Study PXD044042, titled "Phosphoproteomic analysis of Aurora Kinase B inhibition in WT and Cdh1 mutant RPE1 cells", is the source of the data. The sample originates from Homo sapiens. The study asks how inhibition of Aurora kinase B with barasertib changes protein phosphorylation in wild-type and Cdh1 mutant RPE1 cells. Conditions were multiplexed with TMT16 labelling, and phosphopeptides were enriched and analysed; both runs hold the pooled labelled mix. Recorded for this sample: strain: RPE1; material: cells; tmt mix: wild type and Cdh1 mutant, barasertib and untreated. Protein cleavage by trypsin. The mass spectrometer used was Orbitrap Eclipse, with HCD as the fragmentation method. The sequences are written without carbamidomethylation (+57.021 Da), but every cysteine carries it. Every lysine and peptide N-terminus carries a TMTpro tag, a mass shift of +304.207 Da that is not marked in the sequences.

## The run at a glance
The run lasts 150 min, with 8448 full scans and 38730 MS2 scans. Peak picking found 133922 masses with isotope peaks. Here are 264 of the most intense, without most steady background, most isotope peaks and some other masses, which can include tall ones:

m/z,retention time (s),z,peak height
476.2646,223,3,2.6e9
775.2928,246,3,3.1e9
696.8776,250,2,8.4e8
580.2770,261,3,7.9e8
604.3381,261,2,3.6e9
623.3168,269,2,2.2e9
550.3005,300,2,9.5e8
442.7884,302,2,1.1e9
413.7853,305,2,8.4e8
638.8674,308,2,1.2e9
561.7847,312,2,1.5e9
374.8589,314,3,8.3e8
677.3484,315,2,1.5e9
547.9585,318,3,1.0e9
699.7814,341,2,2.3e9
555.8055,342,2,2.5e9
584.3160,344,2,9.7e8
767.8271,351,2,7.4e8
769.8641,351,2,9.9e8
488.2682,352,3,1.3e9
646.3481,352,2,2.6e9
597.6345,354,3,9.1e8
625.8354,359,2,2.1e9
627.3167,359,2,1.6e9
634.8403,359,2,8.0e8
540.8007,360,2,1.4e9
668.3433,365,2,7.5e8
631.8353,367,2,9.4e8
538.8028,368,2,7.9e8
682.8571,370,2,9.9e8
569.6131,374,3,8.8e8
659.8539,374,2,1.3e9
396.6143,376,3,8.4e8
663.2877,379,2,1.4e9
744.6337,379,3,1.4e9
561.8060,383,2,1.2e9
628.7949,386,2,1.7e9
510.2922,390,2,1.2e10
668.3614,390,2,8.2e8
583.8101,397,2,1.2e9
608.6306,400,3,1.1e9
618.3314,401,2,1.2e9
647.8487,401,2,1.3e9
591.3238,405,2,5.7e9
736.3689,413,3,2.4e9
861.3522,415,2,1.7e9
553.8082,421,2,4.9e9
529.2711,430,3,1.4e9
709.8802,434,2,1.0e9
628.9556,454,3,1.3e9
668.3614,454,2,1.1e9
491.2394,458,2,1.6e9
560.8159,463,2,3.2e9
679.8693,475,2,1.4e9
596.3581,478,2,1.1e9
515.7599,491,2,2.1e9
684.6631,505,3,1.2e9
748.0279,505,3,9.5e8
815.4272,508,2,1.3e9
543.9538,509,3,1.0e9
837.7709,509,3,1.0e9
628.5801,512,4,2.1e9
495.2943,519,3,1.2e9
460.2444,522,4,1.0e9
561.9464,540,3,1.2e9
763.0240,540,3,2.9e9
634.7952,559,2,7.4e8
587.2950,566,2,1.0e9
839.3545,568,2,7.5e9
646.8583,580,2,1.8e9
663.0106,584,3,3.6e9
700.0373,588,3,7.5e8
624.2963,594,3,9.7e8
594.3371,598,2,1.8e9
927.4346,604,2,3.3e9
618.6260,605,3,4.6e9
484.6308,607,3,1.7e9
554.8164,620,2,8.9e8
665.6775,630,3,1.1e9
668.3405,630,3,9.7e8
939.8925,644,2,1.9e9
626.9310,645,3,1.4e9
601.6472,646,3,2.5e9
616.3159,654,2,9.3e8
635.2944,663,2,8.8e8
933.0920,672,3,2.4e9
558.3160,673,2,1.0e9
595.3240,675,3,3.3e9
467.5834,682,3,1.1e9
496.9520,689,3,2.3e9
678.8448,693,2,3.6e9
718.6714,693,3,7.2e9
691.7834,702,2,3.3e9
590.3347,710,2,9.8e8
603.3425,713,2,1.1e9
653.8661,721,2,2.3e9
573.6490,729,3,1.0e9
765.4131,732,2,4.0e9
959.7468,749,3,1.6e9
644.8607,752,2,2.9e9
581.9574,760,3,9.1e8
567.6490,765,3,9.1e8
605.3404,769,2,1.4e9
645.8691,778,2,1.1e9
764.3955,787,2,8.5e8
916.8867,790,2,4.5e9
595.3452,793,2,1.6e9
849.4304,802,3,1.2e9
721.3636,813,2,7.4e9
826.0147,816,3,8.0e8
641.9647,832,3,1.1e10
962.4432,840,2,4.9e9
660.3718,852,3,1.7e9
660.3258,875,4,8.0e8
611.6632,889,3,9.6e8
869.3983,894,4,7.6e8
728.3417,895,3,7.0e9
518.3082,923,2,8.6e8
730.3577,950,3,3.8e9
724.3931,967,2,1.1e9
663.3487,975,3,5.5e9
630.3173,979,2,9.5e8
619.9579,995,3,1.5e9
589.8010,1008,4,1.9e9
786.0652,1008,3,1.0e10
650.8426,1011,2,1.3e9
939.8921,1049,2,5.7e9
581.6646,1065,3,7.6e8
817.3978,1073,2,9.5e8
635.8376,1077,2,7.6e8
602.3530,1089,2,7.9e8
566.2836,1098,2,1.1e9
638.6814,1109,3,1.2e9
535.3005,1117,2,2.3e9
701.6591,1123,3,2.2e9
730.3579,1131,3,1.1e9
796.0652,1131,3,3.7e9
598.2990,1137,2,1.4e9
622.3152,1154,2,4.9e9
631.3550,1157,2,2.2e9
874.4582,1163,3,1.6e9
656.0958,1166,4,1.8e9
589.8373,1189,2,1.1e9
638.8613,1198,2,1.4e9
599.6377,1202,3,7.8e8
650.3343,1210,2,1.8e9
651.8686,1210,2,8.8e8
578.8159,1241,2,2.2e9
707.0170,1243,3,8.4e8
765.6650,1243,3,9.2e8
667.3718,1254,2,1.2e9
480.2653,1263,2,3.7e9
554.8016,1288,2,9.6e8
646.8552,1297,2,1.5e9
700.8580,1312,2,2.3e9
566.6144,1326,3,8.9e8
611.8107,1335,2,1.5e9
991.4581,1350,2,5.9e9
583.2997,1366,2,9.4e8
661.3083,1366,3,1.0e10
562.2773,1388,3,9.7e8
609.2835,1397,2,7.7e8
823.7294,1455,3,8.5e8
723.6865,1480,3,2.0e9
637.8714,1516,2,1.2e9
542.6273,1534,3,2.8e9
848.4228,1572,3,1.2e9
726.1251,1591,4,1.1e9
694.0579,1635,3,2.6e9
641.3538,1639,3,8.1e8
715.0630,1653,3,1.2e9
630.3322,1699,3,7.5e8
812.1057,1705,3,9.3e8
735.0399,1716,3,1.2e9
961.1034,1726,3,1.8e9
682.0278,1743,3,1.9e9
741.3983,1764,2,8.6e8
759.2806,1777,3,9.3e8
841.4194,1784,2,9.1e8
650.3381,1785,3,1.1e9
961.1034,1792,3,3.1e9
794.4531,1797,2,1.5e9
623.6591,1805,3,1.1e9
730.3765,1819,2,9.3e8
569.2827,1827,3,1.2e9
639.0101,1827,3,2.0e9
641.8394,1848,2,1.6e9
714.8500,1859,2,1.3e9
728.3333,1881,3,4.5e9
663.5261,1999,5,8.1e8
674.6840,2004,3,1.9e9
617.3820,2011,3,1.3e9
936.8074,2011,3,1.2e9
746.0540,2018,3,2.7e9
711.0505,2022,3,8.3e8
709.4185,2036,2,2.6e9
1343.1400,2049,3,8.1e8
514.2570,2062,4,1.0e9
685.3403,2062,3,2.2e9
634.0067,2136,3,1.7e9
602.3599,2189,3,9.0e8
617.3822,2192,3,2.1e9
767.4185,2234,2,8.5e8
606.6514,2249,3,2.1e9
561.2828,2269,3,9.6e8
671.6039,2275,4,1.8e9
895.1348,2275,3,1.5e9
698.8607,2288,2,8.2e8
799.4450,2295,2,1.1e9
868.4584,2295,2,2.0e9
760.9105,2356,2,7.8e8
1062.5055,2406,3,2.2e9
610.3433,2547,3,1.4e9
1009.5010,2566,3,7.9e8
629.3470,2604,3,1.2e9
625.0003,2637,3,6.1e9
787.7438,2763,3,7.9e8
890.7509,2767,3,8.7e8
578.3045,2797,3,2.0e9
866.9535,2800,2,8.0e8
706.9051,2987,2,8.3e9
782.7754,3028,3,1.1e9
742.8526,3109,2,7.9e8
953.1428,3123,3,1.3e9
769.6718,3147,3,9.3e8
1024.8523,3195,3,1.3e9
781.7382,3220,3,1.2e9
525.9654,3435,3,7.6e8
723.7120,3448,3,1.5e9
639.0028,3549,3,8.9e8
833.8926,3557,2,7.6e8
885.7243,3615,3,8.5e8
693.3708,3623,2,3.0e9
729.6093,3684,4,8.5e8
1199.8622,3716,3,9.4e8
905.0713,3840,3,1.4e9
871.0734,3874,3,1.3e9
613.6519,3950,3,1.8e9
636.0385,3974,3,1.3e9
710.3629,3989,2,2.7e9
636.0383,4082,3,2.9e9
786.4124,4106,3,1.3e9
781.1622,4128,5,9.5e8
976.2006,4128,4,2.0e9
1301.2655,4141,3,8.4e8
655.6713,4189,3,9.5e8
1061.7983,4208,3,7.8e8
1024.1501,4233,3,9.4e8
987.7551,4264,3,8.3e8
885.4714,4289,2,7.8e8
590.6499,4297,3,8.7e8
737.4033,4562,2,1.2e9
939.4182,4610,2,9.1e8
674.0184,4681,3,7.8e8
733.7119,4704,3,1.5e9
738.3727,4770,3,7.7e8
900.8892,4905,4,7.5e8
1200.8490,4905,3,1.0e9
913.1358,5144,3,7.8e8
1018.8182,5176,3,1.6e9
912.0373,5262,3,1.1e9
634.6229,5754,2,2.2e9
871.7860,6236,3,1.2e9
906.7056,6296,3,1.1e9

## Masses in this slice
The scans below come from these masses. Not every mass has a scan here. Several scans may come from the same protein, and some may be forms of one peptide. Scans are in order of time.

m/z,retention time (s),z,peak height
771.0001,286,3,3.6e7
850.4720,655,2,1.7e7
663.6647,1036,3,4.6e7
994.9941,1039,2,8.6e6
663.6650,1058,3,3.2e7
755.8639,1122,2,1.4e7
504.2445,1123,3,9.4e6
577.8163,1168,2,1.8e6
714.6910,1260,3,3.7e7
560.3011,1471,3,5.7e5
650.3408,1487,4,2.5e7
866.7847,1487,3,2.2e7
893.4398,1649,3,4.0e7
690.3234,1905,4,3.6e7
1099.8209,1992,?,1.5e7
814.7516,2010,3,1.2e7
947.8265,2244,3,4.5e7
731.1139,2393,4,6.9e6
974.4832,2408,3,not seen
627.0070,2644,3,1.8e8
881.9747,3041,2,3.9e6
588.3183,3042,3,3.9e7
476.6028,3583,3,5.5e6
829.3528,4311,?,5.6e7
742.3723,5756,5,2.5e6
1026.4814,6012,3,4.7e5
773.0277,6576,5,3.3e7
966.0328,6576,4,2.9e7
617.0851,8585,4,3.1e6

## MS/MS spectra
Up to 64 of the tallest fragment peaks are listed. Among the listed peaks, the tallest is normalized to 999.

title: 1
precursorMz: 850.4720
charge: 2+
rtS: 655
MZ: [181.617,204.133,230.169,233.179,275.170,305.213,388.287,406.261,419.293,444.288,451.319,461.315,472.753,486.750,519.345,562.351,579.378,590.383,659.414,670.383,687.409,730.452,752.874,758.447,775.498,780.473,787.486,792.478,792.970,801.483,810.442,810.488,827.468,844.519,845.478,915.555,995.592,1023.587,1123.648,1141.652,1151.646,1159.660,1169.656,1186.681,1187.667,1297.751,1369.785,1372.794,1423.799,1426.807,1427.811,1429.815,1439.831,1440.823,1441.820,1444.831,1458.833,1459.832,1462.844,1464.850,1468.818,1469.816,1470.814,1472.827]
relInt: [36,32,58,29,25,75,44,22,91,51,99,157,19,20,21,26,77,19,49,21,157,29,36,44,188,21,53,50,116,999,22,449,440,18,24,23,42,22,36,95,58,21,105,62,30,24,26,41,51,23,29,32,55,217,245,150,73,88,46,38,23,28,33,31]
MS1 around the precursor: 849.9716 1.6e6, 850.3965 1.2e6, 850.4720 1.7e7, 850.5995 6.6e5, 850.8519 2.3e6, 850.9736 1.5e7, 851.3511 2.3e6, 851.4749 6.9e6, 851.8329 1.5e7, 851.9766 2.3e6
Peptide matches:
* RPEAS(ph)PVQK (0.99)
Protein: MAP7 domain-containing protein 1 (MAP7D1, Q3KQU3)
Peak labels: 451.319 = y1+, 579.378 = y2+, 775.498 = y4+, 461.315 = b1+, 687.409 = b3+, 758.447 = b4+, 562.351 = y2-NH3+, 844.519 = y5-H3PO4+, 915.555 = y6-H3PO4+, 1141.652 = y8-H3PO4+, 670.383 = b3-NH3+, 827.468 = b5-H3PO4+, 1023.587 = b7-H3PO4+, 1151.646 = b8-H3PO4+, 659.414 = a3+, 730.452 = a4+, 801.483 = prec-H3PO4++, 305.213 = tag ion

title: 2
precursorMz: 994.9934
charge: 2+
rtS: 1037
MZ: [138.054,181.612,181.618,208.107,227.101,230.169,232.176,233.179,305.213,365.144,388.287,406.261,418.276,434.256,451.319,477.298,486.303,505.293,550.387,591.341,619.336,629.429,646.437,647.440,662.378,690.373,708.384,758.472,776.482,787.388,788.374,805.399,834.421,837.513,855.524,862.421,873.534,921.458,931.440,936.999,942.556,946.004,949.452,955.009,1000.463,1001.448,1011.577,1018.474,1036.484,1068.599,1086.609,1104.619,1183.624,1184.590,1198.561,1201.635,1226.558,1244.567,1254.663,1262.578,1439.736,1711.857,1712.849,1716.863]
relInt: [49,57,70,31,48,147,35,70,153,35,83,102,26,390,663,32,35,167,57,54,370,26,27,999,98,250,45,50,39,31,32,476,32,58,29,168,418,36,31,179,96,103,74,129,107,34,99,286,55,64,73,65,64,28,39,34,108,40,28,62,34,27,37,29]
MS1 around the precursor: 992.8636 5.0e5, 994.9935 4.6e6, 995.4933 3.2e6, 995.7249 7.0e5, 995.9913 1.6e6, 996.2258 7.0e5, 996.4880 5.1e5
Peptide matches:
* EANAN(deam)GS(ph)SPEPVK (0.90)
Protein: MAP7 domain-containing protein 1 (MAP7D1, Q3KQU3)
Peak labels: 451.319 = y1+, 550.387 = y2+, 647.440 = y3+, 776.482 = y4+, 873.534 = y5+, 1184.590 = y8+, 434.256 = b1+, 505.293 = b2+, 619.336 = b3+, 690.373 = b4+, 805.399 = b5+, 862.421 = b6+, 629.429 = y3-H2O+, 758.472 = y4-H2O+, 855.524 = y5-H2O+, 942.556 = y6-H2O+, 1086.609 = y8-H3PO4+, 1201.635 = y9-H3PO4+, 787.388 = b5-H2O+, 788.374 = b5-NH3+, 931.440 = b7-H3PO4+, 1018.474 = b8-H3PO4+, 1244.567 = b10-H3PO4+, 406.261 = a1+, 477.298 = a2+, 591.341 = a3+, 662.378 = a4+, 834.421 = a6+, 946.004 = prec-H3PO4++, 227.101 = int(PE), 305.213 = tag ion

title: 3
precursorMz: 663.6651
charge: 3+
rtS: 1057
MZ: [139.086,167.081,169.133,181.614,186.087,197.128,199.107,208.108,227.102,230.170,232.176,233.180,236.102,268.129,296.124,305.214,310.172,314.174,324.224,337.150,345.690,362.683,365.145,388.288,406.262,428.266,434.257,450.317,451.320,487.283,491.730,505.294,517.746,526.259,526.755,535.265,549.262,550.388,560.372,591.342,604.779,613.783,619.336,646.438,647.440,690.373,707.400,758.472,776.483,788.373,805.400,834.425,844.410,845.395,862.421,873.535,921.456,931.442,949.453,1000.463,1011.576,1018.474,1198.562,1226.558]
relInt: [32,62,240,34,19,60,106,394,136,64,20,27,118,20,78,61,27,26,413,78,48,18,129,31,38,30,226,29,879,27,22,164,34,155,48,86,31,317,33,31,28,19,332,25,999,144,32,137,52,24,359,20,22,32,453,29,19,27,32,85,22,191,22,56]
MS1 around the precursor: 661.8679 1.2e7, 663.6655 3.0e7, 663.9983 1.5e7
The same neutral mass as scan 2, in a different charge state and at about the same time. Shared peaks include that scan's b4+, b5+, b6+, y1+, y2+, y3+, y4+ and y5+.
Peptide matches:
* EANAN(deam)GS(ph)SPEPVK (0.90)
Protein: MAP7 domain-containing protein 1 (MAP7D1, Q3KQU3)
Peak labels: 451.320 = y1+, 550.388 = y2+, 647.440 = y3+, 324.224 = y3++, 776.483 = y4+, 873.535 = y5+, 434.257 = b1+, 505.294 = b2+, 619.336 = b3+, 690.373 = b4+, 805.400 = b5+, 862.421 = b6+, 758.472 = y4-H2O+, 428.266 = y5-H2O++, 487.283 = b2-H2O+, 788.373 = b5-NH3+, 844.410 = b6-H2O+, 845.395 = b6-NH3+, 931.442 = b7-H3PO4+, 1018.474 = b8-H3PO4+, 406.262 = a1+, 591.342 = a3+, 834.425 = a6+, 169.133 = int(PV-CO), 186.087 = int(AN), 197.128 = int(PV), 199.107 = int(PE-CO), 227.102 = int(PE), 305.214 = tag ion

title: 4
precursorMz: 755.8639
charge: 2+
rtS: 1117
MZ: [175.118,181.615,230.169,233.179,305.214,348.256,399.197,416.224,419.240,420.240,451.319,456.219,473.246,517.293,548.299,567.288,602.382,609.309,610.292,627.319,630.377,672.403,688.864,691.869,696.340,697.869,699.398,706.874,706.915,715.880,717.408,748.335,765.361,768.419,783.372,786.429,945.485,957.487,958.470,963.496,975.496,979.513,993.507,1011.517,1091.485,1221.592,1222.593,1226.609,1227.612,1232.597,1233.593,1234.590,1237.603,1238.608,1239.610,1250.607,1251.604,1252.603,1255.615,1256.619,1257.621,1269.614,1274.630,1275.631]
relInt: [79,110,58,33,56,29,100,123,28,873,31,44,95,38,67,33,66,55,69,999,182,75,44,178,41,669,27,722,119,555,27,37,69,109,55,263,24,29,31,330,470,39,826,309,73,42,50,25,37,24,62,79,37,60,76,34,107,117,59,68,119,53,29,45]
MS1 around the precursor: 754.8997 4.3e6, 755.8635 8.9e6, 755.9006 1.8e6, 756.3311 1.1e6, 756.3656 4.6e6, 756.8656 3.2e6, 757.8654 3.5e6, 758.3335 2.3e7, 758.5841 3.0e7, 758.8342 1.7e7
Peptide matches:
* DPLSS(ph)PGGPGSR (0.99)
Protein: Echinoderm microtubule-associated protein-like 3 (EML3, Q32P44)
Peak labels: 175.118 = y1+, 416.224 = y4+, 473.246 = y5+, 627.319 = y7+, 1091.485 = y11+, 420.240 = b1+, 517.293 = b2+, 630.377 = b3+, 717.408 = b4+, 399.197 = y4-NH3+, 456.219 = y5-NH3+, 609.309 = y7-H2O+, 610.292 = y7-NH3+, 696.340 = y8-H3PO4+, 783.372 = y9-H3PO4+, 993.507 = y11-H3PO4+, 699.398 = b4-H2O+, 786.429 = b5-H3PO4+, 602.382 = a3+, 706.874 = prec-H3PO4++, 305.214 = tag ion

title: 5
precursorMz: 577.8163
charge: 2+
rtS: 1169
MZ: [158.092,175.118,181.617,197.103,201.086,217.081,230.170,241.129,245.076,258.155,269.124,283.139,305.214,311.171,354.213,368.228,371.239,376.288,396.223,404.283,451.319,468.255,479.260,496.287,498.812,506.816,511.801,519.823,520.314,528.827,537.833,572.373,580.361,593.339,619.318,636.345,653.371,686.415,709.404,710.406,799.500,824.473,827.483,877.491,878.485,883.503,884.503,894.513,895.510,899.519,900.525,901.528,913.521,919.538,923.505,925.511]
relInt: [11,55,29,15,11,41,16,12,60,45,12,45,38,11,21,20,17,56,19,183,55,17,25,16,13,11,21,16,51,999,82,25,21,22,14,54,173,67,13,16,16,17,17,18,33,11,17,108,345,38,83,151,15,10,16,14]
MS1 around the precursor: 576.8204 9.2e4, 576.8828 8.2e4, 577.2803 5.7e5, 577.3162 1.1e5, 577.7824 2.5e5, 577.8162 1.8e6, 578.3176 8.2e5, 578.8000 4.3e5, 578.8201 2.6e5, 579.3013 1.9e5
Peptide matches:
* VPANIT(ph)R (0.98)
Protein: Epidermal growth factor receptor kinase substrate 8 (EPS8, Q12929)
Peak labels: 175.118 = y1+, 404.283 = b1+, 572.373 = b3+, 686.415 = b4+, 799.500 = b5+, 158.092 = y1-NH3+, 258.155 = y2-H3PO4+, 371.239 = y3-H3PO4+, 653.371 = y6-H3PO4+, 376.288 = a1+, 528.827 = prec-H3PO4++, 283.139 = int(PAN), 396.223 = int(PANI), 305.214 = tag ion

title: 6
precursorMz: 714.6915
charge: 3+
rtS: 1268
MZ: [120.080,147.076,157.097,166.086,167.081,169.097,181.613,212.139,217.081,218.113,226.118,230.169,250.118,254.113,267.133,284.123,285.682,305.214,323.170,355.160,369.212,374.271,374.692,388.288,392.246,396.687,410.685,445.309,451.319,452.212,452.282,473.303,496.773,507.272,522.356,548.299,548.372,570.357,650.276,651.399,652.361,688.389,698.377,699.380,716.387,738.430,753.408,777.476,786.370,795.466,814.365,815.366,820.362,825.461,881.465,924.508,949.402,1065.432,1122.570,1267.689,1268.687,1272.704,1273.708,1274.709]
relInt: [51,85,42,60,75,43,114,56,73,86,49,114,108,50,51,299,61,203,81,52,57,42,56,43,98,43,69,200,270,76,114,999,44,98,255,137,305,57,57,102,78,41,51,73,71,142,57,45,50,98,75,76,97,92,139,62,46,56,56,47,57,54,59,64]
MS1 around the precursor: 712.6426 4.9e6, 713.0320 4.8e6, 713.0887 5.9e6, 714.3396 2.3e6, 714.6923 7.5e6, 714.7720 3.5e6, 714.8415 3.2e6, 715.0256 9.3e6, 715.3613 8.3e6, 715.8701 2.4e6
Peptide matches:
* PAPPQEES(ph)PSSEAK (0.98)
Protein: MAP7 domain-containing protein 1 (MAP7D1, Q3KQU3)
Peak labels: 451.319 = y1+, 522.356 = y2+, 651.399 = y3+, 738.430 = y4+, 825.461 = y5+, 473.303 = b2+, 570.357 = b3+, 795.466 = b5+, 924.508 = b6+, 1122.570 = b8-H3PO4+, 374.271 = a1+, 445.309 = a2+, 323.170 = int(PPQ), 355.160 = int(PQE), 452.212 = int(PPQE), 305.214 = tag ion

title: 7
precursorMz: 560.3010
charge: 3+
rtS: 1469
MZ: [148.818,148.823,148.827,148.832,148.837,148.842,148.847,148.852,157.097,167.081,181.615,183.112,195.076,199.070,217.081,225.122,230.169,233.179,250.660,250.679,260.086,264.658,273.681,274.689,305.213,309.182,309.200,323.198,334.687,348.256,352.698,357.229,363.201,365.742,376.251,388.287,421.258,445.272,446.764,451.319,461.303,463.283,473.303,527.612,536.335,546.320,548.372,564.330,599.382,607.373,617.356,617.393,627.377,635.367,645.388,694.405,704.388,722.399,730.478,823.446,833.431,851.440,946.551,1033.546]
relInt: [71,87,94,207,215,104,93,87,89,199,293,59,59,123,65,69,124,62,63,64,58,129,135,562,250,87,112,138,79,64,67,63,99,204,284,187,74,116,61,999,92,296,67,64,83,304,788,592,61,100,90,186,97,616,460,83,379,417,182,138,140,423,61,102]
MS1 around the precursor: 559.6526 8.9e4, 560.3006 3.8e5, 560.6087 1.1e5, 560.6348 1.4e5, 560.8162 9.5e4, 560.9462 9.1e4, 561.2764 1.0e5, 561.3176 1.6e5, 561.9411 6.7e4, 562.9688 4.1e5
Peptide matches:
* ASTASELS(ph)PK (0.99)
Protein: MAP7 domain-containing protein 1 (MAP7D1, Q3KQU3)
Peak labels: 451.319 = y1+, 548.372 = y2+, 274.689 = y2++, 376.251 = b1+, 463.283 = b2+, 564.330 = b3+, 635.367 = b4+, 722.399 = b5+, 851.440 = b6+, 617.393 = y3-H3PO4+, 309.200 = y3-H3PO4++, 730.478 = y4-H3PO4+, 365.742 = y4-H3PO4++, 946.551 = y6-H3PO4+, 445.272 = b2-H2O+, 546.320 = b3-H2O+, 617.356 = b4-H2O+, 704.388 = b5-H2O+, 833.431 = b6-H2O+, 1033.546 = b8-H3PO4+, 348.256 = a1+, 536.335 = a3+, 607.373 = a4+, 694.405 = a5+, 823.446 = a6+, 199.070 = int(SE-H2O), 217.081 = int(SE), 305.213 = tag ion

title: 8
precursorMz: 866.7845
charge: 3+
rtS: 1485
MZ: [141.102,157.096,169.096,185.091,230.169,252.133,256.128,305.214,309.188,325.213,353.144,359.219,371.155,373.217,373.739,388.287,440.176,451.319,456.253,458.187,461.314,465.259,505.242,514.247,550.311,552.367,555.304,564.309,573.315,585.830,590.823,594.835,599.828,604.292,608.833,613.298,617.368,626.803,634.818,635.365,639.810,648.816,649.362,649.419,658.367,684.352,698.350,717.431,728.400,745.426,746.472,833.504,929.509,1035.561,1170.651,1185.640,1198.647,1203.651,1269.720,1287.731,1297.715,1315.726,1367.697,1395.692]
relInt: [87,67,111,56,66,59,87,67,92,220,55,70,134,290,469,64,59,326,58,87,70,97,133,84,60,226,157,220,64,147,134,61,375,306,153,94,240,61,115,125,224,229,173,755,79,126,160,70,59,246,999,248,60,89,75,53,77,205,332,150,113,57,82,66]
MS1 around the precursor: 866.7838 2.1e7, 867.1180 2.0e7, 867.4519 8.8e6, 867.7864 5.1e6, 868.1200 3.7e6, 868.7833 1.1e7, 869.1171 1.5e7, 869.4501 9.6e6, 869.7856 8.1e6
Peptide matches:
* RSS(ph)QPSPTAVPASDSPPTK (0.65)
* RS(ph)SQPSPTAVPASDSPPTK (0.35)
Positional isomers that this scan does not fully resolve.
Protein: MAP7 domain-containing protein 1 (MAP7D1, Q3KQU3)
Peak labels (top candidate): 451.319 = y1+, 552.367 = y2+, 649.419 = y3+, 325.213 = y3++, 746.472 = y4+, 373.739 = y4++, 833.504 = y5+, 1035.561 = y7+, 1203.651 = y9+, 461.314 = b1+, 514.247 = b6++, 613.298 = b8++, 648.816 = b9++, 1395.692 = b10+, 698.350 = b10++, 1185.640 = y9-H2O+, 617.368 = b3-H3PO4+, 309.188 = b3-H3PO4++, 745.426 = b4-H3PO4+, 373.217 = b4-H3PO4++, 929.509 = b6-H3PO4+, 465.259 = b6-H3PO4++, 505.242 = b6-H2O++, 564.309 = b8-H3PO4++, 604.292 = b8-H2O++, 1198.647 = b9-H3PO4+, 599.828 = b9-H3PO4++, 639.810 = b9-H2O++, 1297.715 = b10-H3PO4+, 649.362 = b10-H3PO4++, 1367.697 = a10+, 141.102 = int(PA-CO), 157.096 = int(PS-CO), 169.096 = int(PA), 185.091 = int(PS), 256.128 = int(PAS), 371.155 = int(PASD), 458.187 = int(PASDS), 305.214 = tag ion

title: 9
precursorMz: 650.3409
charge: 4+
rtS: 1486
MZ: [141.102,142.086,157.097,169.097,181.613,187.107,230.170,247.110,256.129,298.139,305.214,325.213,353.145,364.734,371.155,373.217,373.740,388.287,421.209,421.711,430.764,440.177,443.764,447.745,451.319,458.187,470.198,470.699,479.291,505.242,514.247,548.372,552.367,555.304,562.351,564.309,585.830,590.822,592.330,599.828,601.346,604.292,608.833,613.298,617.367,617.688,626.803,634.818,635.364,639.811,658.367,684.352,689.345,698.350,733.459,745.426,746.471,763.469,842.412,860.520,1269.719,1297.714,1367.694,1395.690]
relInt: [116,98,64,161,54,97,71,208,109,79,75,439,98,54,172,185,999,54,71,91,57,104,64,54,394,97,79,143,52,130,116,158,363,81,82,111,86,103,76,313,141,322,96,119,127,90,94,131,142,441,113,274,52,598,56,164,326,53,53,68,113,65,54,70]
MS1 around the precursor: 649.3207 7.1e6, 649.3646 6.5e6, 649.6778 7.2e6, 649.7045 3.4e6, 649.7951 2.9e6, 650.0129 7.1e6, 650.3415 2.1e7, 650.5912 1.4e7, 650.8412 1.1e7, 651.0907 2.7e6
Peptide matches:
* RSS(ph)QPSPTAVPASDSPPTK (0.55)
* RS(ph)SQPSPTAVPASDSPPTK (0.35)
* RSSQPS(ph)PTAVPASDSPPTK (0.05)
Positional isomers that this scan does not fully resolve.
Protein: MAP7 domain-containing protein 1 (MAP7D1, Q3KQU3)
Peak labels (top candidate): 451.319 = y1+, 552.367 = y2+, 325.213 = y3++, 746.471 = y4+, 373.740 = y4++, 514.247 = b6++, 613.298 = b8++, 1395.690 = b10+, 698.350 = b10++, 364.734 = y4-H2O++, 617.367 = b3-H3PO4+, 745.426 = b4-H3PO4+, 373.217 = b4-H3PO4++, 505.242 = b6-H2O++, 564.309 = b8-H3PO4++, 604.292 = b8-H2O++, 599.828 = b9-H3PO4++, 639.811 = b9-H2O++, 1297.714 = b10-H3PO4+, 689.345 = b10-H2O++, 1367.694 = a10+, 141.102 = int(PA-CO), 169.097 = int(PA), 256.129 = int(PAS), 371.155 = int(PASD), 458.187 = int(PASDS), 305.214 = tag ion

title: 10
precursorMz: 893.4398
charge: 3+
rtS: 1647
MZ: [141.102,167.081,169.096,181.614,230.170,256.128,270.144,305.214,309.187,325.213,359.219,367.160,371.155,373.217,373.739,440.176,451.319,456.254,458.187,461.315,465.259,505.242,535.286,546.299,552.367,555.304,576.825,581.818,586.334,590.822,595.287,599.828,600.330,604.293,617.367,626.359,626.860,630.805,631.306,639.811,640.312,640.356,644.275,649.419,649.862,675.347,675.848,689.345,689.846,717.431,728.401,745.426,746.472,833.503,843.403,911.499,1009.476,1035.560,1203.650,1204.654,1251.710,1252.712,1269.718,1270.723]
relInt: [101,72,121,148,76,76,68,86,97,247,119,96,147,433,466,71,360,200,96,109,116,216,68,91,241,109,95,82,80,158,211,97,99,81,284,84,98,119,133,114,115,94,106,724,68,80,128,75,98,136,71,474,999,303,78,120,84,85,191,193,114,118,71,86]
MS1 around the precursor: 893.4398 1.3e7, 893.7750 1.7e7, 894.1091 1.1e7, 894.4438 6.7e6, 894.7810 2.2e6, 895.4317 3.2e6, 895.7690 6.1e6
Peptide matches:
* RSS(ph)QPS(ph)PTAVPASDSPPTK (0.60)
* RS(ph)SQPS(ph)PTAVPASDSPPTK (0.35)
Positional isomers that this scan does not fully resolve.
Protein: MAP7 domain-containing protein 1 (MAP7D1, Q3KQU3)
Peak labels (top candidate): 451.319 = y1+, 552.367 = y2+, 649.419 = y3+, 325.213 = y3++, 746.472 = y4+, 373.739 = y4++, 833.503 = y5+, 1035.560 = y7+, 1203.650 = y9+, 461.315 = b1+, 843.403 = b4+, 617.367 = b3-H3PO4+, 309.187 = b3-H3PO4++, 745.426 = b4-H3PO4+, 373.217 = b4-H3PO4++, 1009.476 = b6-H3PO4+, 505.242 = b6-H3PO4++, 604.293 = b8-H3PO4++, 644.275 = b8-H2O++, 639.811 = b9-H3PO4++, 689.345 = b10-H3PO4++, 141.102 = int(PA-CO), 169.096 = int(PA), 256.128 = int(PAS), 270.144 = int(PTA), 371.155 = int(PASD), 458.187 = int(PASDS), 305.214 = tag ion, 640.312 = b9-H3PO4++ M+1, 689.846 = b10-H3PO4++ M+1, 1204.654 = y9+ M+1

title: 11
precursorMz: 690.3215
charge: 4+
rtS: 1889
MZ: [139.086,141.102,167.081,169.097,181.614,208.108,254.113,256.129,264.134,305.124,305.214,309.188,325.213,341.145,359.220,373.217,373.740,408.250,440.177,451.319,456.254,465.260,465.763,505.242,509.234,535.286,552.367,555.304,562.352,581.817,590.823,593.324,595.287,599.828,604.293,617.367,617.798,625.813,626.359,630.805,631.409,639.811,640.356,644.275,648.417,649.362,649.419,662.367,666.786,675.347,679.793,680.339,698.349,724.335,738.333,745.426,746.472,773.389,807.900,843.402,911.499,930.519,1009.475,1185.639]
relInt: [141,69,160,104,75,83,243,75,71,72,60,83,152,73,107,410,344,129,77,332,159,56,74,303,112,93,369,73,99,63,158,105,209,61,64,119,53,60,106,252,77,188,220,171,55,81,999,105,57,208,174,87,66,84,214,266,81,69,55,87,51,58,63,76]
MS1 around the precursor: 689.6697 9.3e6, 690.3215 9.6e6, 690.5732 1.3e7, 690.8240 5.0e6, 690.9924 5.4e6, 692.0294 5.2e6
Peptide matches:
* RSS(ph)QPS(ph)PTAVPASDS(ph)PPTK (0.60)
* RS(ph)SQPS(ph)PTAVPASDS(ph)PPTK (0.35)
Positional isomers that this scan does not fully resolve.
Protein: MAP7 domain-containing protein 1 (MAP7D1, Q3KQU3)
Peak labels (top candidate): 451.319 = y1+, 552.367 = y2+, 649.419 = y3+, 325.213 = y3++, 746.472 = y4+, 373.740 = y4++, 843.402 = b4+, 738.333 = b10++, 631.409 = y3-H2O+, 408.250 = y5-H3PO4++, 930.519 = y6-H3PO4+, 465.763 = y6-H3PO4++, 1185.639 = y9-H3PO4+, 593.324 = y9-H3PO4++, 617.367 = b3-H3PO4+, 309.188 = b3-H3PO4++, 745.426 = b4-H3PO4+, 373.217 = b4-H3PO4++, 1009.475 = b6-H3PO4+, 505.242 = b6-H3PO4++, 604.293 = b8-H3PO4++, 644.275 = b8-H2O++, 639.811 = b9-H3PO4++, 679.793 = b9-H2O++, 773.389 = b12-H3PO4++, 141.102 = int(PA-CO), 169.097 = int(PA), 256.129 = int(PAS), 305.214 = tag ion

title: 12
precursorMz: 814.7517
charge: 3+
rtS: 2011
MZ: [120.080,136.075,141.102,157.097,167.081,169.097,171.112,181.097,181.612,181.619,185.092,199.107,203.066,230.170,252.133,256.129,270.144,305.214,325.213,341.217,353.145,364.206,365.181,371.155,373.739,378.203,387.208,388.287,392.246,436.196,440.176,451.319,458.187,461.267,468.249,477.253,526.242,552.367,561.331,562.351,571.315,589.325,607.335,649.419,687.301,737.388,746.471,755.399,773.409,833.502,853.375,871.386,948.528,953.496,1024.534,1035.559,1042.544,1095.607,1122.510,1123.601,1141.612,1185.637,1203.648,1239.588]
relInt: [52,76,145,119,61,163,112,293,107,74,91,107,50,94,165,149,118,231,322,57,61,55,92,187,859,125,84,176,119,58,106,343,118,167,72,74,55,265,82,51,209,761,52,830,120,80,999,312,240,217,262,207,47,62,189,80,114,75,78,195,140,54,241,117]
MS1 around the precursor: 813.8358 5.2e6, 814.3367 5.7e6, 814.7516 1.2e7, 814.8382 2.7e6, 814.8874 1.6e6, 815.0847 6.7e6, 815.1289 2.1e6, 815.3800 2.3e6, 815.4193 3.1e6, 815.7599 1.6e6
Peptide matches:
* SS(ph)QPSPTAVPASDSPPTK (0.95)
Protein: MAP7 domain-containing protein 1 (MAP7D1, Q3KQU3)
Peak labels: 451.319 = y1+, 552.367 = y2+, 649.419 = y3+, 325.213 = y3++, 746.471 = y4+, 373.739 = y4++, 833.502 = y5+, 948.528 = y6+, 1035.559 = y7+, 1203.648 = y9+, 392.246 = b1+, 687.301 = b3+, 871.386 = b5+, 1239.588 = b9+, 1185.637 = y9-H2O+, 461.267 = b2-H3PO4+, 589.325 = b3-H3PO4+, 773.409 = b5-H3PO4+, 853.375 = b5-H2O+, 1042.544 = b8-H3PO4+, 1122.510 = b8-H2O+, 1141.612 = b9-H3PO4+, 141.102 = int(PA-CO), 157.097 = int(PS-CO), 167.081 = int(PS-H2O), 169.097 = int(PA), 171.112 = int(AV), 181.097 = int(PT-H2O), 185.092 = int(PS), 199.107 = int(PT), 203.066 = int(SD), 252.133 = int(PTA-H2O), 256.129 = int(PAS), 270.144 = int(PTA), 371.155 = int(PASD), 458.187 = int(PASDS), 305.214 = tag ion

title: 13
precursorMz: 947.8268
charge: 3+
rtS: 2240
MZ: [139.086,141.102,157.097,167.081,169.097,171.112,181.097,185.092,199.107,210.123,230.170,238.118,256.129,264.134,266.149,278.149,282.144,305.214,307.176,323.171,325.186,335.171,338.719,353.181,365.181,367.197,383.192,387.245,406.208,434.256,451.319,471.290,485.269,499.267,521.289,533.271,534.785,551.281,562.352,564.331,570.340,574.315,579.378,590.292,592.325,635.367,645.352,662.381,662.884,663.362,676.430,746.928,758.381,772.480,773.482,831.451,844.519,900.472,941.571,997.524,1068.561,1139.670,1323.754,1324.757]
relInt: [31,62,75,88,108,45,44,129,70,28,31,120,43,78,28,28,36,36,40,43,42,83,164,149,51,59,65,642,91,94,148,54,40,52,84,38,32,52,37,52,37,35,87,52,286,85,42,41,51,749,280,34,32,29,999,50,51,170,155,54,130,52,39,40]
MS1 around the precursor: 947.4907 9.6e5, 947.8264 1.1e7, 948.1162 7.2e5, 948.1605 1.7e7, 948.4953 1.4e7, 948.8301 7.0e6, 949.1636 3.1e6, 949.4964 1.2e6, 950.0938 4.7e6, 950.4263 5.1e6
Peptide matches:
* ESAAPAS(ph)PAPSPAPSPTPAPPQK (0.99)
Protein: MAP7 domain-containing protein 1 (MAP7D1, Q3KQU3)
Peak labels: 451.319 = y1+, 579.378 = y2+, 676.430 = y3+, 338.719 = y3++, 773.482 = y4+, 387.245 = y4++, 844.519 = y5+, 941.571 = y6+, 471.290 = y6++, 1139.670 = y8+, 570.340 = y8++, 1323.754 = y10+, 662.381 = y10++, 434.256 = b1+, 521.289 = b2+, 592.325 = b3+, 663.362 = b4+, 831.451 = b6+, 562.352 = y2-NH3+, 574.315 = b3-H2O+, 645.352 = b4-H2O+, 900.472 = b7-H3PO4+, 997.524 = b8-H3PO4+, 1068.561 = b9-H3PO4+, 564.331 = a3+, 635.367 = a4+, 141.102 = int(AP-CO), 157.097 = int(PS-CO), 167.081 = int(PS-H2O), 169.097 = int(AP), 171.112 = int(PT-CO), 181.097 = int(PT-H2O), 185.092 = int(PS), 199.107 = int(PT), 238.118 = int(APS-H2O), 256.129 = int(APS), 264.134 = int(PSP-H2O), 266.149 = int(PAP), 282.144 = int(PSP), 323.171 = int(PPQ), 353.181 = int(PAPS), 367.197 = int(PTPA), 383.192 = int(PSPT), 551.281 = int(PAPSPT), 305.214 = tag ion, 662.884 = y10++ M+1, 1324.757 = y10+ M+1

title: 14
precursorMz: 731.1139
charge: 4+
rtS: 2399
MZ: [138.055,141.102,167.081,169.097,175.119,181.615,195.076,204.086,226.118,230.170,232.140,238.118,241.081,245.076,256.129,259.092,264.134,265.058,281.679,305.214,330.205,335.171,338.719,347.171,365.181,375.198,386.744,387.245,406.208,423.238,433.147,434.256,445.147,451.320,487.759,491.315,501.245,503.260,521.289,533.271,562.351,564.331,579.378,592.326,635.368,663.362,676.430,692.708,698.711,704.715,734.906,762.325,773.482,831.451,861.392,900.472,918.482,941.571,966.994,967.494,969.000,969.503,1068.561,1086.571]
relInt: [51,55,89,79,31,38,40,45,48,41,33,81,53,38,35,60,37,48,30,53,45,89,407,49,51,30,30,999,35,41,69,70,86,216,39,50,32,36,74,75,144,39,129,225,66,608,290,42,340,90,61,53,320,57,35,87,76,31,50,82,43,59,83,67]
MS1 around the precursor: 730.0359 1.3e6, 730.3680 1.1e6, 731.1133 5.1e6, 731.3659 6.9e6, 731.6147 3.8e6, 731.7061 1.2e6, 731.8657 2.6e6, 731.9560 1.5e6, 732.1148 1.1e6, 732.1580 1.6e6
Peptide matches:
* ESAAPASPAPS(ph)PAPS(ph)PTPAPPQK (0.40)
* ESAAPASPAPS(ph)PAPSPT(ph)PAPPQK (0.30)
* ESAAPASPAPSPAPS(ph)PT(ph)PAPPQK (0.30)
Positional isomers that this scan does not fully resolve.
Protein: MAP7 domain-containing protein 1 (MAP7D1, Q3KQU3)
Peak labels (top candidate): 451.320 = y1+, 579.378 = y2+, 676.430 = y3+, 338.719 = y3++, 773.482 = y4+, 387.245 = y4++, 941.571 = y6+, 434.256 = b1+, 521.289 = b2+, 592.326 = b3+, 663.362 = b4+, 831.451 = b6+, 918.482 = b7+, 1086.571 = b9+, 562.351 = y2-NH3+, 281.679 = y2-NH3++, 330.205 = y3-NH3++, 861.392 = y13-NH3++, 900.472 = b7-H2O+, 1068.561 = b9-H2O+, 564.331 = a3+, 635.368 = a4+, 141.102 = int(AP-CO), 169.097 = int(AP), 226.118 = int(PQ), 238.118 = int(PAS-H2O), 256.129 = int(PAS), 265.058 = int(PS(ph)), 433.147 = int(PAPS(ph)), 305.214 = tag ion

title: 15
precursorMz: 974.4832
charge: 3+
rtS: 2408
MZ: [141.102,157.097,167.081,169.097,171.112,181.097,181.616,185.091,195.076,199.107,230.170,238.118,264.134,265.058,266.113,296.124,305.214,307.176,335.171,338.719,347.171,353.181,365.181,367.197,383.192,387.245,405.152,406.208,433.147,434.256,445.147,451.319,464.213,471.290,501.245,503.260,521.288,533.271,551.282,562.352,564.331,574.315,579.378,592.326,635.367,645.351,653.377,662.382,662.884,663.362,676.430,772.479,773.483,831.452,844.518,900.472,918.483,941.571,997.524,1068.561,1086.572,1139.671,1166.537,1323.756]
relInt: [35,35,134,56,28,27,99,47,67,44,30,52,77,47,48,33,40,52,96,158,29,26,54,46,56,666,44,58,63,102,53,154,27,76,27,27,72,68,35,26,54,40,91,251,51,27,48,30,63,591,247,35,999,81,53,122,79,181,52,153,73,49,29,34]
Relative to scan 13, the neutral mass is about 79.97 Da heavier. Recurring here: scan 13's y3+, y3++, y4+, y4++, y5+, y6+, y6++ and y8+.
Peptide matches:
* ESAAPASPAPS(ph)PAPS(ph)PTPAPPQK (0.55)
* ESAAPAS(ph)PAPS(ph)PAPSPTPAPPQK (0.40)
Positional isomers that this scan does not fully resolve.
Protein: MAP7 domain-containing protein 1 (MAP7D1, Q3KQU3)
Peak labels (top candidate): 451.319 = y1+, 579.378 = y2+, 676.430 = y3+, 338.719 = y3++, 773.483 = y4+, 387.245 = y4++, 844.518 = y5+, 941.571 = y6+, 471.290 = y6++, 1139.671 = y8+, 434.256 = b1+, 521.288 = b2+, 592.326 = b3+, 663.362 = b4+, 831.452 = b6+, 918.483 = b7+, 1086.572 = b9+, 562.352 = y2-NH3+, 653.377 = y10-H3PO4++, 574.315 = b3-H2O+, 645.351 = b4-H2O+, 900.472 = b7-H2O+, 997.524 = b8-H2O+, 1068.561 = b9-H2O+, 564.331 = a3+, 635.367 = a4+, 141.102 = int(AP-CO), 157.097 = int(SP-CO), 167.081 = int(SP-H2O), 169.097 = int(AP), 171.112 = int(PT-CO), 181.097 = int(PT-H2O), 185.091 = int(SP), 199.107 = int(PT), 265.058 = int(PS(ph)), 353.181 = int(PASP), 367.197 = int(PTPA), 433.147 = int(PAPS(ph)), 305.214 = tag ion

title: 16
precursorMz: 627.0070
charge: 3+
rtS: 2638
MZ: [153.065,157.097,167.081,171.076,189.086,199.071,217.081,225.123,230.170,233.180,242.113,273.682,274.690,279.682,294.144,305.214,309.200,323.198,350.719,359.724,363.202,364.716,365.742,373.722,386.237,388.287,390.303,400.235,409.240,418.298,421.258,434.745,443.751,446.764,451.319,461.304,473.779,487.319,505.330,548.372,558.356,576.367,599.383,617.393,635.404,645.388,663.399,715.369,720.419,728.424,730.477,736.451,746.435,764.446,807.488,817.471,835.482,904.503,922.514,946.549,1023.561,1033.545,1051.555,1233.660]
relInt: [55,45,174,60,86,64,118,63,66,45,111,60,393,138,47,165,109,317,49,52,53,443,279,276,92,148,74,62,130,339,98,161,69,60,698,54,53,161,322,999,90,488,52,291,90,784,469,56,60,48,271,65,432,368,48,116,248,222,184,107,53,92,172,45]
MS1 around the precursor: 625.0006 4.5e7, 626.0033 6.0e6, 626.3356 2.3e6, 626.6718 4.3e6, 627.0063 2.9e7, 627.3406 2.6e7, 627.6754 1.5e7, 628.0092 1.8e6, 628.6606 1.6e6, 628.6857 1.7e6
Compared with scan 7, the neutral mass is about 200.12 Da heavier. The peaks in common include scan 7's y1+, y2+ and y2++. Shifted by that mass: scan 7's b1+ to 576.367 (b3+ here), b2+ to 663.399 (b4+ here), b3+ to 764.446 (b5+ here), b4+ to 835.482 (b6+ here), b5+ to 922.514 (b7+ here).
Peptide matches:
* LSASTASELS(ph)PK (0.99)
Protein: MAP7 domain-containing protein 1 (MAP7D1, Q3KQU3)
Peak labels: 451.319 = y1+, 548.372 = y2+, 274.690 = y2++, 715.369 = y3+, 418.298 = b1+, 505.330 = b2+, 576.367 = b3+, 663.399 = b4+, 764.446 = b5+, 835.482 = b6+, 922.514 = b7+, 1051.555 = b8+, 617.393 = y3-H3PO4+, 309.200 = y3-H3PO4++, 730.477 = y4-H3PO4+, 365.742 = y4-H3PO4++, 946.549 = y6-H3PO4+, 473.779 = y6-H3PO4++, 487.319 = b2-H2O+, 558.356 = b3-H2O+, 645.388 = b4-H2O+, 746.435 = b5-H2O+, 817.471 = b6-H2O+, 904.503 = b7-H2O+, 1033.545 = b8-H2O+, 1233.660 = b10-H3PO4+, 390.303 = a1+, 635.404 = a4+, 736.451 = a5+, 807.488 = a6+, 1023.561 = a8+, 171.076 = int(ST-H2O), 189.086 = int(ST), 199.071 = int(SE-H2O), 217.081 = int(SE), 305.214 = tag ion

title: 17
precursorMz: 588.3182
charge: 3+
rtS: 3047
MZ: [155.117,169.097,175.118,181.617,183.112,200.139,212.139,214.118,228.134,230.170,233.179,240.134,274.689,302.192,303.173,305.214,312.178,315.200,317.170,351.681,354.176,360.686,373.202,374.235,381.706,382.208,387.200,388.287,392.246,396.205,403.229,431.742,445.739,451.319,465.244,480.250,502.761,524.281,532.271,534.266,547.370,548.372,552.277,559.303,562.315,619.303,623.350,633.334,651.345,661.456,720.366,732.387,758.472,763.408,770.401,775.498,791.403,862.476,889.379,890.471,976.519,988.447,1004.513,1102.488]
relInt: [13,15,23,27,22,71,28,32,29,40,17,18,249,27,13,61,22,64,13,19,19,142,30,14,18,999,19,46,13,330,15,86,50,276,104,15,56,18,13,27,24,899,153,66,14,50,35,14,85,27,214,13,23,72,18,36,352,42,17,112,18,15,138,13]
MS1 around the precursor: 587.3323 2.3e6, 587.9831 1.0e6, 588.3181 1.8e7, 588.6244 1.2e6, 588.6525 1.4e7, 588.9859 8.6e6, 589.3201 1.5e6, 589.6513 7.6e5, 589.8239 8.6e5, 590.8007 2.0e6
Peptide matches:
* CSVS(ph)AVNLPK (0.99)
Protein: MAP7 domain-containing protein 1 (MAP7D1, Q3KQU3)
Peak labels: 451.319 = y1+, 548.372 = y2+, 274.689 = y2++, 661.456 = y3+, 775.498 = y4+, 465.244 = b1+, 552.277 = b2+, 651.345 = b3+, 889.379 = b5+, 988.447 = b6+, 1102.488 = b7+, 758.472 = y4-NH3+, 534.266 = b2-H2O+, 633.334 = b3-H2O+, 720.366 = b4-H3PO4+, 791.403 = b5-H3PO4+, 890.471 = b6-H3PO4+, 1004.513 = b7-H3PO4+, 524.281 = a2+, 623.350 = a3+, 200.139 = int(NL-CO), 214.118 = int(VN), 228.134 = int(NL), 305.214 = tag ion

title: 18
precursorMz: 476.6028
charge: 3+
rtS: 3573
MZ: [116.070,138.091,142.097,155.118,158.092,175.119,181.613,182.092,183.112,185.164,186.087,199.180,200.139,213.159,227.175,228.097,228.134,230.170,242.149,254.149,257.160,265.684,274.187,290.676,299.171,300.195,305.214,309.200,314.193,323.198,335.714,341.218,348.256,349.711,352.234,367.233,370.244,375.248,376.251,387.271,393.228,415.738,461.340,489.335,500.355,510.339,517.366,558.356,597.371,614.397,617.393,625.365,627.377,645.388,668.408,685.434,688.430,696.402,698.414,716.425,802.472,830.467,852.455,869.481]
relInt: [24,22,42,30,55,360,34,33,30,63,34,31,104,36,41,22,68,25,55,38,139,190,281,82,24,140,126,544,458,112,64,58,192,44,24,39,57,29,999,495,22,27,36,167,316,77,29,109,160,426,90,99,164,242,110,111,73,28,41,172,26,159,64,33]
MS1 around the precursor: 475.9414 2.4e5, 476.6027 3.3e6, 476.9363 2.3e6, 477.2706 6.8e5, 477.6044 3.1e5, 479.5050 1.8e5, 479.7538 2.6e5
Peptide matches:
* AIS(ph)SANLLVR (0.70)
* AISS(ph)ANLLVR (0.30)
Positional isomers that this scan does not fully resolve.
Protein: Echinoderm microtubule-associated protein-like 3 (EML3, Q32P44)
Peak labels (top candidate): 175.119 = y1+, 274.187 = y2+, 387.271 = y3+, 500.355 = y4+, 614.397 = y5+, 685.434 = y6+, 376.251 = b1+, 489.335 = b2+, 158.092 = y1-NH3+, 257.160 = y2-NH3+, 370.244 = y3-NH3+, 597.371 = y5-NH3+, 668.408 = y6-NH3+, 558.356 = b3-H3PO4+, 645.388 = b4-H3PO4+, 716.425 = b5-H3PO4+, 830.467 = b6-H3PO4+, 348.256 = a1+, 461.340 = a2+, 185.164 = int(LV-CO), 186.087 = int(AN), 199.180 = int(LL-CO), 200.139 = int(NL-CO), 213.159 = int(LV), 227.175 = int(LL), 228.134 = int(NL), 299.171 = int(ANL), 341.218 = int(NLL), 305.214 = tag ion

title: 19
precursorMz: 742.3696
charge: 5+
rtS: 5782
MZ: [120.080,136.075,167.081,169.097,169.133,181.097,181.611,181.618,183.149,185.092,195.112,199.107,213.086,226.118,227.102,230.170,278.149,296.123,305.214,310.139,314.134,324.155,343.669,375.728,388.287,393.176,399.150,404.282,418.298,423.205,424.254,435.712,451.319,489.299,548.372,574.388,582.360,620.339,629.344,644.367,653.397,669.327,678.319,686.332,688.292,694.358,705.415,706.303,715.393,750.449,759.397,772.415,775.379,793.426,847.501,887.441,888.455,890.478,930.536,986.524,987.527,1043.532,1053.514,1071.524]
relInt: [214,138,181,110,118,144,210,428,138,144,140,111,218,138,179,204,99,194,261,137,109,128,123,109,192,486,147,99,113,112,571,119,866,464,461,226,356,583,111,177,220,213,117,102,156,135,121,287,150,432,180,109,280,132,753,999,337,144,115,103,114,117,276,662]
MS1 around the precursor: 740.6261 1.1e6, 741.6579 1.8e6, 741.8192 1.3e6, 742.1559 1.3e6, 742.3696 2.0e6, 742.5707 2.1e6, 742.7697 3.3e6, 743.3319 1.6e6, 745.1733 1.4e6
Peptide matches:
* PSPEGDPSPPPPPMSALVPDTPPDT(ph)PPAMK (0.85)
* something unlisted (0.15)
Protein: MAP7 domain-containing protein 1 (MAP7D1, Q3KQU3)
Peak labels: 451.319 = y1+, 582.360 = y2+, 653.397 = y3+, 750.449 = y4+, 375.728 = y4++, 847.501 = y5+, 424.254 = y5++, 669.327 = y9++, 489.299 = b2+, 715.393 = b4+, 772.415 = b5+, 887.441 = b6+, 1071.524 = b8+, 930.536 = y6-H3PO4+, 620.339 = y9-H3PO4++, 1053.514 = b8-H2O+, 1043.532 = a8+, 167.081 = int(SP-H2O), 169.097 = int(PA), 181.097 = int(TP-H2O), 185.092 = int(SP), 195.112 = int(PP), 199.107 = int(TP), 213.086 = int(DP), 227.102 = int(PE), 296.123 = int(SPE-H2O), 310.139 = int(PPD), 314.134 = int(SPE), 399.150 = int(PEGD), 423.205 = int(PPPM), 305.214 = tag ion

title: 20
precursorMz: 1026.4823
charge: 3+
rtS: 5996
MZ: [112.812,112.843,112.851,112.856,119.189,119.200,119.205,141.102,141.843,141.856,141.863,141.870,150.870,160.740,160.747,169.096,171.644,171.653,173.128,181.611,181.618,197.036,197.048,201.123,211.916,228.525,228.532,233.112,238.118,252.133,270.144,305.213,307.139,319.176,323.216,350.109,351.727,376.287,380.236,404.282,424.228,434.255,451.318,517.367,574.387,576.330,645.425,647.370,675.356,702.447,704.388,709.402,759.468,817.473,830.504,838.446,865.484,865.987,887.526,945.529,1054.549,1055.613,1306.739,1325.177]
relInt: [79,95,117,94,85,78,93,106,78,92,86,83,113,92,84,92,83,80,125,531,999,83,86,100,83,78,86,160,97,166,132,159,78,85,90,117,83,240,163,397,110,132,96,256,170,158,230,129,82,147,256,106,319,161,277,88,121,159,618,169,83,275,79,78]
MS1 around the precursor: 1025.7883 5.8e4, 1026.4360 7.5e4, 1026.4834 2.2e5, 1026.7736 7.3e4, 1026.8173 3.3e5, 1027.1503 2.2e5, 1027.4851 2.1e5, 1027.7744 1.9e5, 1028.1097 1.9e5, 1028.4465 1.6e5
Peptide matches:
* VLGAGGAGPAPAT(ph)PSRT(ph)PSLS(ph)PASSLDV (0.15)
* VLGAGGAGPAPAT(ph)PS(ph)RTPSLS(ph)PASSLDV (0.10)
* VLGAGGAGPAPAT(ph)PSRTPSLS(ph)PAS(ph)SLDV (0.05)
* VLGAGGAGPAPATPS(ph)RT(ph)PSLS(ph)PASSLDV (0.05)
* something unlisted (0.65)
Positional isomers that this scan does not fully resolve.
Protein: Echinoderm microtubule-associated protein-like 3 (EML3, Q32P44), if the peptide is right
Peak labels (top candidate): 233.112 = y2+, 404.282 = b1+, 517.367 = b2+, 574.387 = b3+, 645.425 = b4+, 702.447 = b5+, 759.468 = b6+, 830.504 = b7+, 887.526 = b8+, 1055.613 = b10+, 1054.549 = y11-H3PO4+, 1306.739 = b13-H3PO4+, 376.287 = a1+, 350.109 = int(PAT(ph)), 305.213 = tag ion

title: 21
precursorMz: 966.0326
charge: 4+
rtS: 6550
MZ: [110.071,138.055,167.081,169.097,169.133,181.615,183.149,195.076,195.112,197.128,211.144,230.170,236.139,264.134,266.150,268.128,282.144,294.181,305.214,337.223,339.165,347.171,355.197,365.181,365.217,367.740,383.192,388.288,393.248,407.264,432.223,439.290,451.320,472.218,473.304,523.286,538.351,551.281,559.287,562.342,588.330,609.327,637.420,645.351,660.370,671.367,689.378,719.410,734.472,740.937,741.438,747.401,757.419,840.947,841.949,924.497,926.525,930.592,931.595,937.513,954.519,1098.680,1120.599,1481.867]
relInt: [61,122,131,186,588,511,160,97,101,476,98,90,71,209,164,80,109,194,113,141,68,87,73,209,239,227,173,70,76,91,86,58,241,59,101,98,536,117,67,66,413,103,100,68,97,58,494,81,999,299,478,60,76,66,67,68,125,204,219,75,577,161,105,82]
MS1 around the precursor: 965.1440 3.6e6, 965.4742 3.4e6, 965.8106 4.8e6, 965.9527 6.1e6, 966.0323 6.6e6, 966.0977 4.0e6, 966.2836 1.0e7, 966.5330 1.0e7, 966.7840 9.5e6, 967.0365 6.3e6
Peptide matches:
* PADTPPAPS(ph)PPPTPAPVPVPLPPSTPAPVPVSK (0.85)
* something unlisted (0.15)
Protein: Epidermal growth factor receptor kinase substrate 8 (EPS8, Q12929)
Peak labels: 451.320 = y1+, 538.351 = y2+, 637.420 = y3+, 734.472 = y4+, 367.740 = y4++, 930.592 = y6+, 1098.680 = y8+, 740.937 = y12++, 473.304 = b2+, 588.330 = b3+, 689.378 = b4+, 954.519 = b7+, 671.367 = b4-H2O+, 1120.599 = b9-H3PO4+, 926.525 = a7+, 264.134 = int(PPS-H2O), 266.150 = int(PPA), 282.144 = int(PPS), 294.181 = int(PVP), 365.217 = int(PAPV), 383.192 = int(PPST), 393.248 = int(PVPV), 407.264 = int(PVPL), 551.281 = int(PPSTPA), 305.214 = tag ion, 741.438 = y12++ M+1, 931.595 = y6+ M+1

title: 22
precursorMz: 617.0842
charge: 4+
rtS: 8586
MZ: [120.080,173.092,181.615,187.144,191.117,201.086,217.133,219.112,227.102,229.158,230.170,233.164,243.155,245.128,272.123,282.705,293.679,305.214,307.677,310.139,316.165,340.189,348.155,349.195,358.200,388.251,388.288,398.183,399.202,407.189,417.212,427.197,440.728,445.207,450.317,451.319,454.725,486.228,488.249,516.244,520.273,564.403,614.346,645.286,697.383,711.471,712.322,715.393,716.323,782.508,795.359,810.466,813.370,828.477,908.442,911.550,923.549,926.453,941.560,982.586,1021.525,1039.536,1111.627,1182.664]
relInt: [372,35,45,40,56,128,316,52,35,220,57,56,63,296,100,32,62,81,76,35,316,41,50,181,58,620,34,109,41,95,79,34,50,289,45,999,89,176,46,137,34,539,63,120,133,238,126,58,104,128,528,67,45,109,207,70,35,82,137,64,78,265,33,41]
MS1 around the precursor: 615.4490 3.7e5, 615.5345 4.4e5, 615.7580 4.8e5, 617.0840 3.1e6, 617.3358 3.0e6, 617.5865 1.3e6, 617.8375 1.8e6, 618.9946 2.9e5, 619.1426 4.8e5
Peptide matches:
* T(ph)PETLLPFAEAEAFLK (0.99)
Protein: MAP7 domain-containing protein 1 (MAP7D1, Q3KQU3)
Peak labels: 451.319 = y1+, 564.403 = y2+, 282.705 = y2++, 711.471 = y3+, 782.508 = y4+, 911.550 = y5+, 982.586 = y6+, 1111.627 = y7+, 1182.664 = y8+, 486.228 = b1+, 712.322 = b3+, 813.370 = b4+, 926.453 = b5+, 1039.536 = b6+, 614.346 = b3-H3PO4+, 715.393 = b4-H3PO4+, 795.359 = b4-H2O+, 828.477 = b5-H3PO4+, 908.442 = b5-H2O+, 941.560 = b6-H3PO4+, 1021.525 = b6-H2O+, 173.092 = int(AE-CO), 191.117 = int(FA-CO), 201.086 = int(AE), 217.133 = int(PF-CO), 219.112 = int(FA), 227.102 = int(PE), 245.128 = int(PF), 272.123 = int(AEA), 316.165 = int(PFA), 348.155 = int(FAE), 445.207 = int(PFAE), 516.244 = int(PFAEA), 645.286 = int(PFAEAE), 120.080 = Imm-F, 305.214 = tag ion

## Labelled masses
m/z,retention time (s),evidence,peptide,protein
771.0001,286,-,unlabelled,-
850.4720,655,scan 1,RPEAS(ph)PVQK,MAP7D1
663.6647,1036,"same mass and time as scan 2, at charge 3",EANAN(deam)GS(ph)SPEPVK,MAP7D1
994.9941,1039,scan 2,EANAN(deam)GS(ph)SPEPVK,MAP7D1
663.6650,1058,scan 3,EANAN(deam)GS(ph)SPEPVK,MAP7D1
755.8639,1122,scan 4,DPLSS(ph)PGGPGSR,EML3
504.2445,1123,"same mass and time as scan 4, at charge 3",DPLSS(ph)PGGPGSR,EML3
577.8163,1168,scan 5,VPANIT(ph)R,EPS8
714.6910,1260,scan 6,PAPPQEES(ph)PSSEAK,MAP7D1
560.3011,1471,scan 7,ASTASELS(ph)PK,MAP7D1
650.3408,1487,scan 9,RSS(ph)QPSPTAVPASDSPPTK (site uncertain),MAP7D1
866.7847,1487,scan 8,RSS(ph)QPSPTAVPASDSPPTK (site uncertain),MAP7D1
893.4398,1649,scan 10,RSS(ph)QPS(ph)PTAVPASDSPPTK (site uncertain),MAP7D1
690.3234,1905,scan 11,RSS(ph)QPS(ph)PTAVPASDS(ph)PPTK (site uncertain),MAP7D1
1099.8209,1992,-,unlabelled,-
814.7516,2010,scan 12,SS(ph)QPSPTAVPASDSPPTK,MAP7D1
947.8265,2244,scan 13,ESAAPAS(ph)PAPSPAPSPTPAPPQK,MAP7D1
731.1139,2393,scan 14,ESAAPASPAPS(ph)PAPS(ph)PTPAPPQK (site uncertain),MAP7D1
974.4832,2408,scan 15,ESAAPASPAPS(ph)PAPS(ph)PTPAPPQK (site uncertain),MAP7D1
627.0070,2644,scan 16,LSASTASELS(ph)PK,MAP7D1
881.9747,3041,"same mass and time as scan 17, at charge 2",CSVS(ph)AVNLPK,MAP7D1
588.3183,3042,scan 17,CSVS(ph)AVNLPK,MAP7D1
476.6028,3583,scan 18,AIS(ph)SANLLVR (site uncertain),EML3
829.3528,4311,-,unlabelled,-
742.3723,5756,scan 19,PSPEGDPSPPPPPMSALVPDTPPDT(ph)PPAMK,MAP7D1
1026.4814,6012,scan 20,VLGAGGAGPAPAT(ph)PSRT(ph)PSLS(ph)PASSLDV (only a guess),"EML3, if the peptide is right"
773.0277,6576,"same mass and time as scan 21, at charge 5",PADTPPAPS(ph)PPPTPAPVPVPLPPSTPAPVPVSK,EPS8
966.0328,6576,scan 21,PADTPPAPS(ph)PPPTPAPVPVPLPPSTPAPVPVSK,EPS8
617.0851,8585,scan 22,T(ph)PETLLPFAEAEAFLK,MAP7D1

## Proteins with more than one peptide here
- Scans 1, 2, 3, 6, 7, 8, 9, 10, 11, 12, 13, 14, 15, 16, 17, 19 and 22: 11 peptides of MAP7 domain-containing protein 1 (MAP7D1, Q3KQU3). These scans cover residues 27-56, 79-92, 111-129, 251-260, 406-414, 451-462, 538-560, 735-747 and 813-828 of its 841 residues.
- Scans 4 and 18: 2 peptides of Echinoderm microtubule-associated protein-like 3 (EML3, Q32P44). These scans cover residues 174-183 and 194-205 of its 896 residues. Scan 20 may belong here too.
- Scans 5 and 21: 2 peptides of Epidermal growth factor receptor kinase substrate 8 (EPS8, Q12929). These scans cover residues 617-656 of its 822 residues.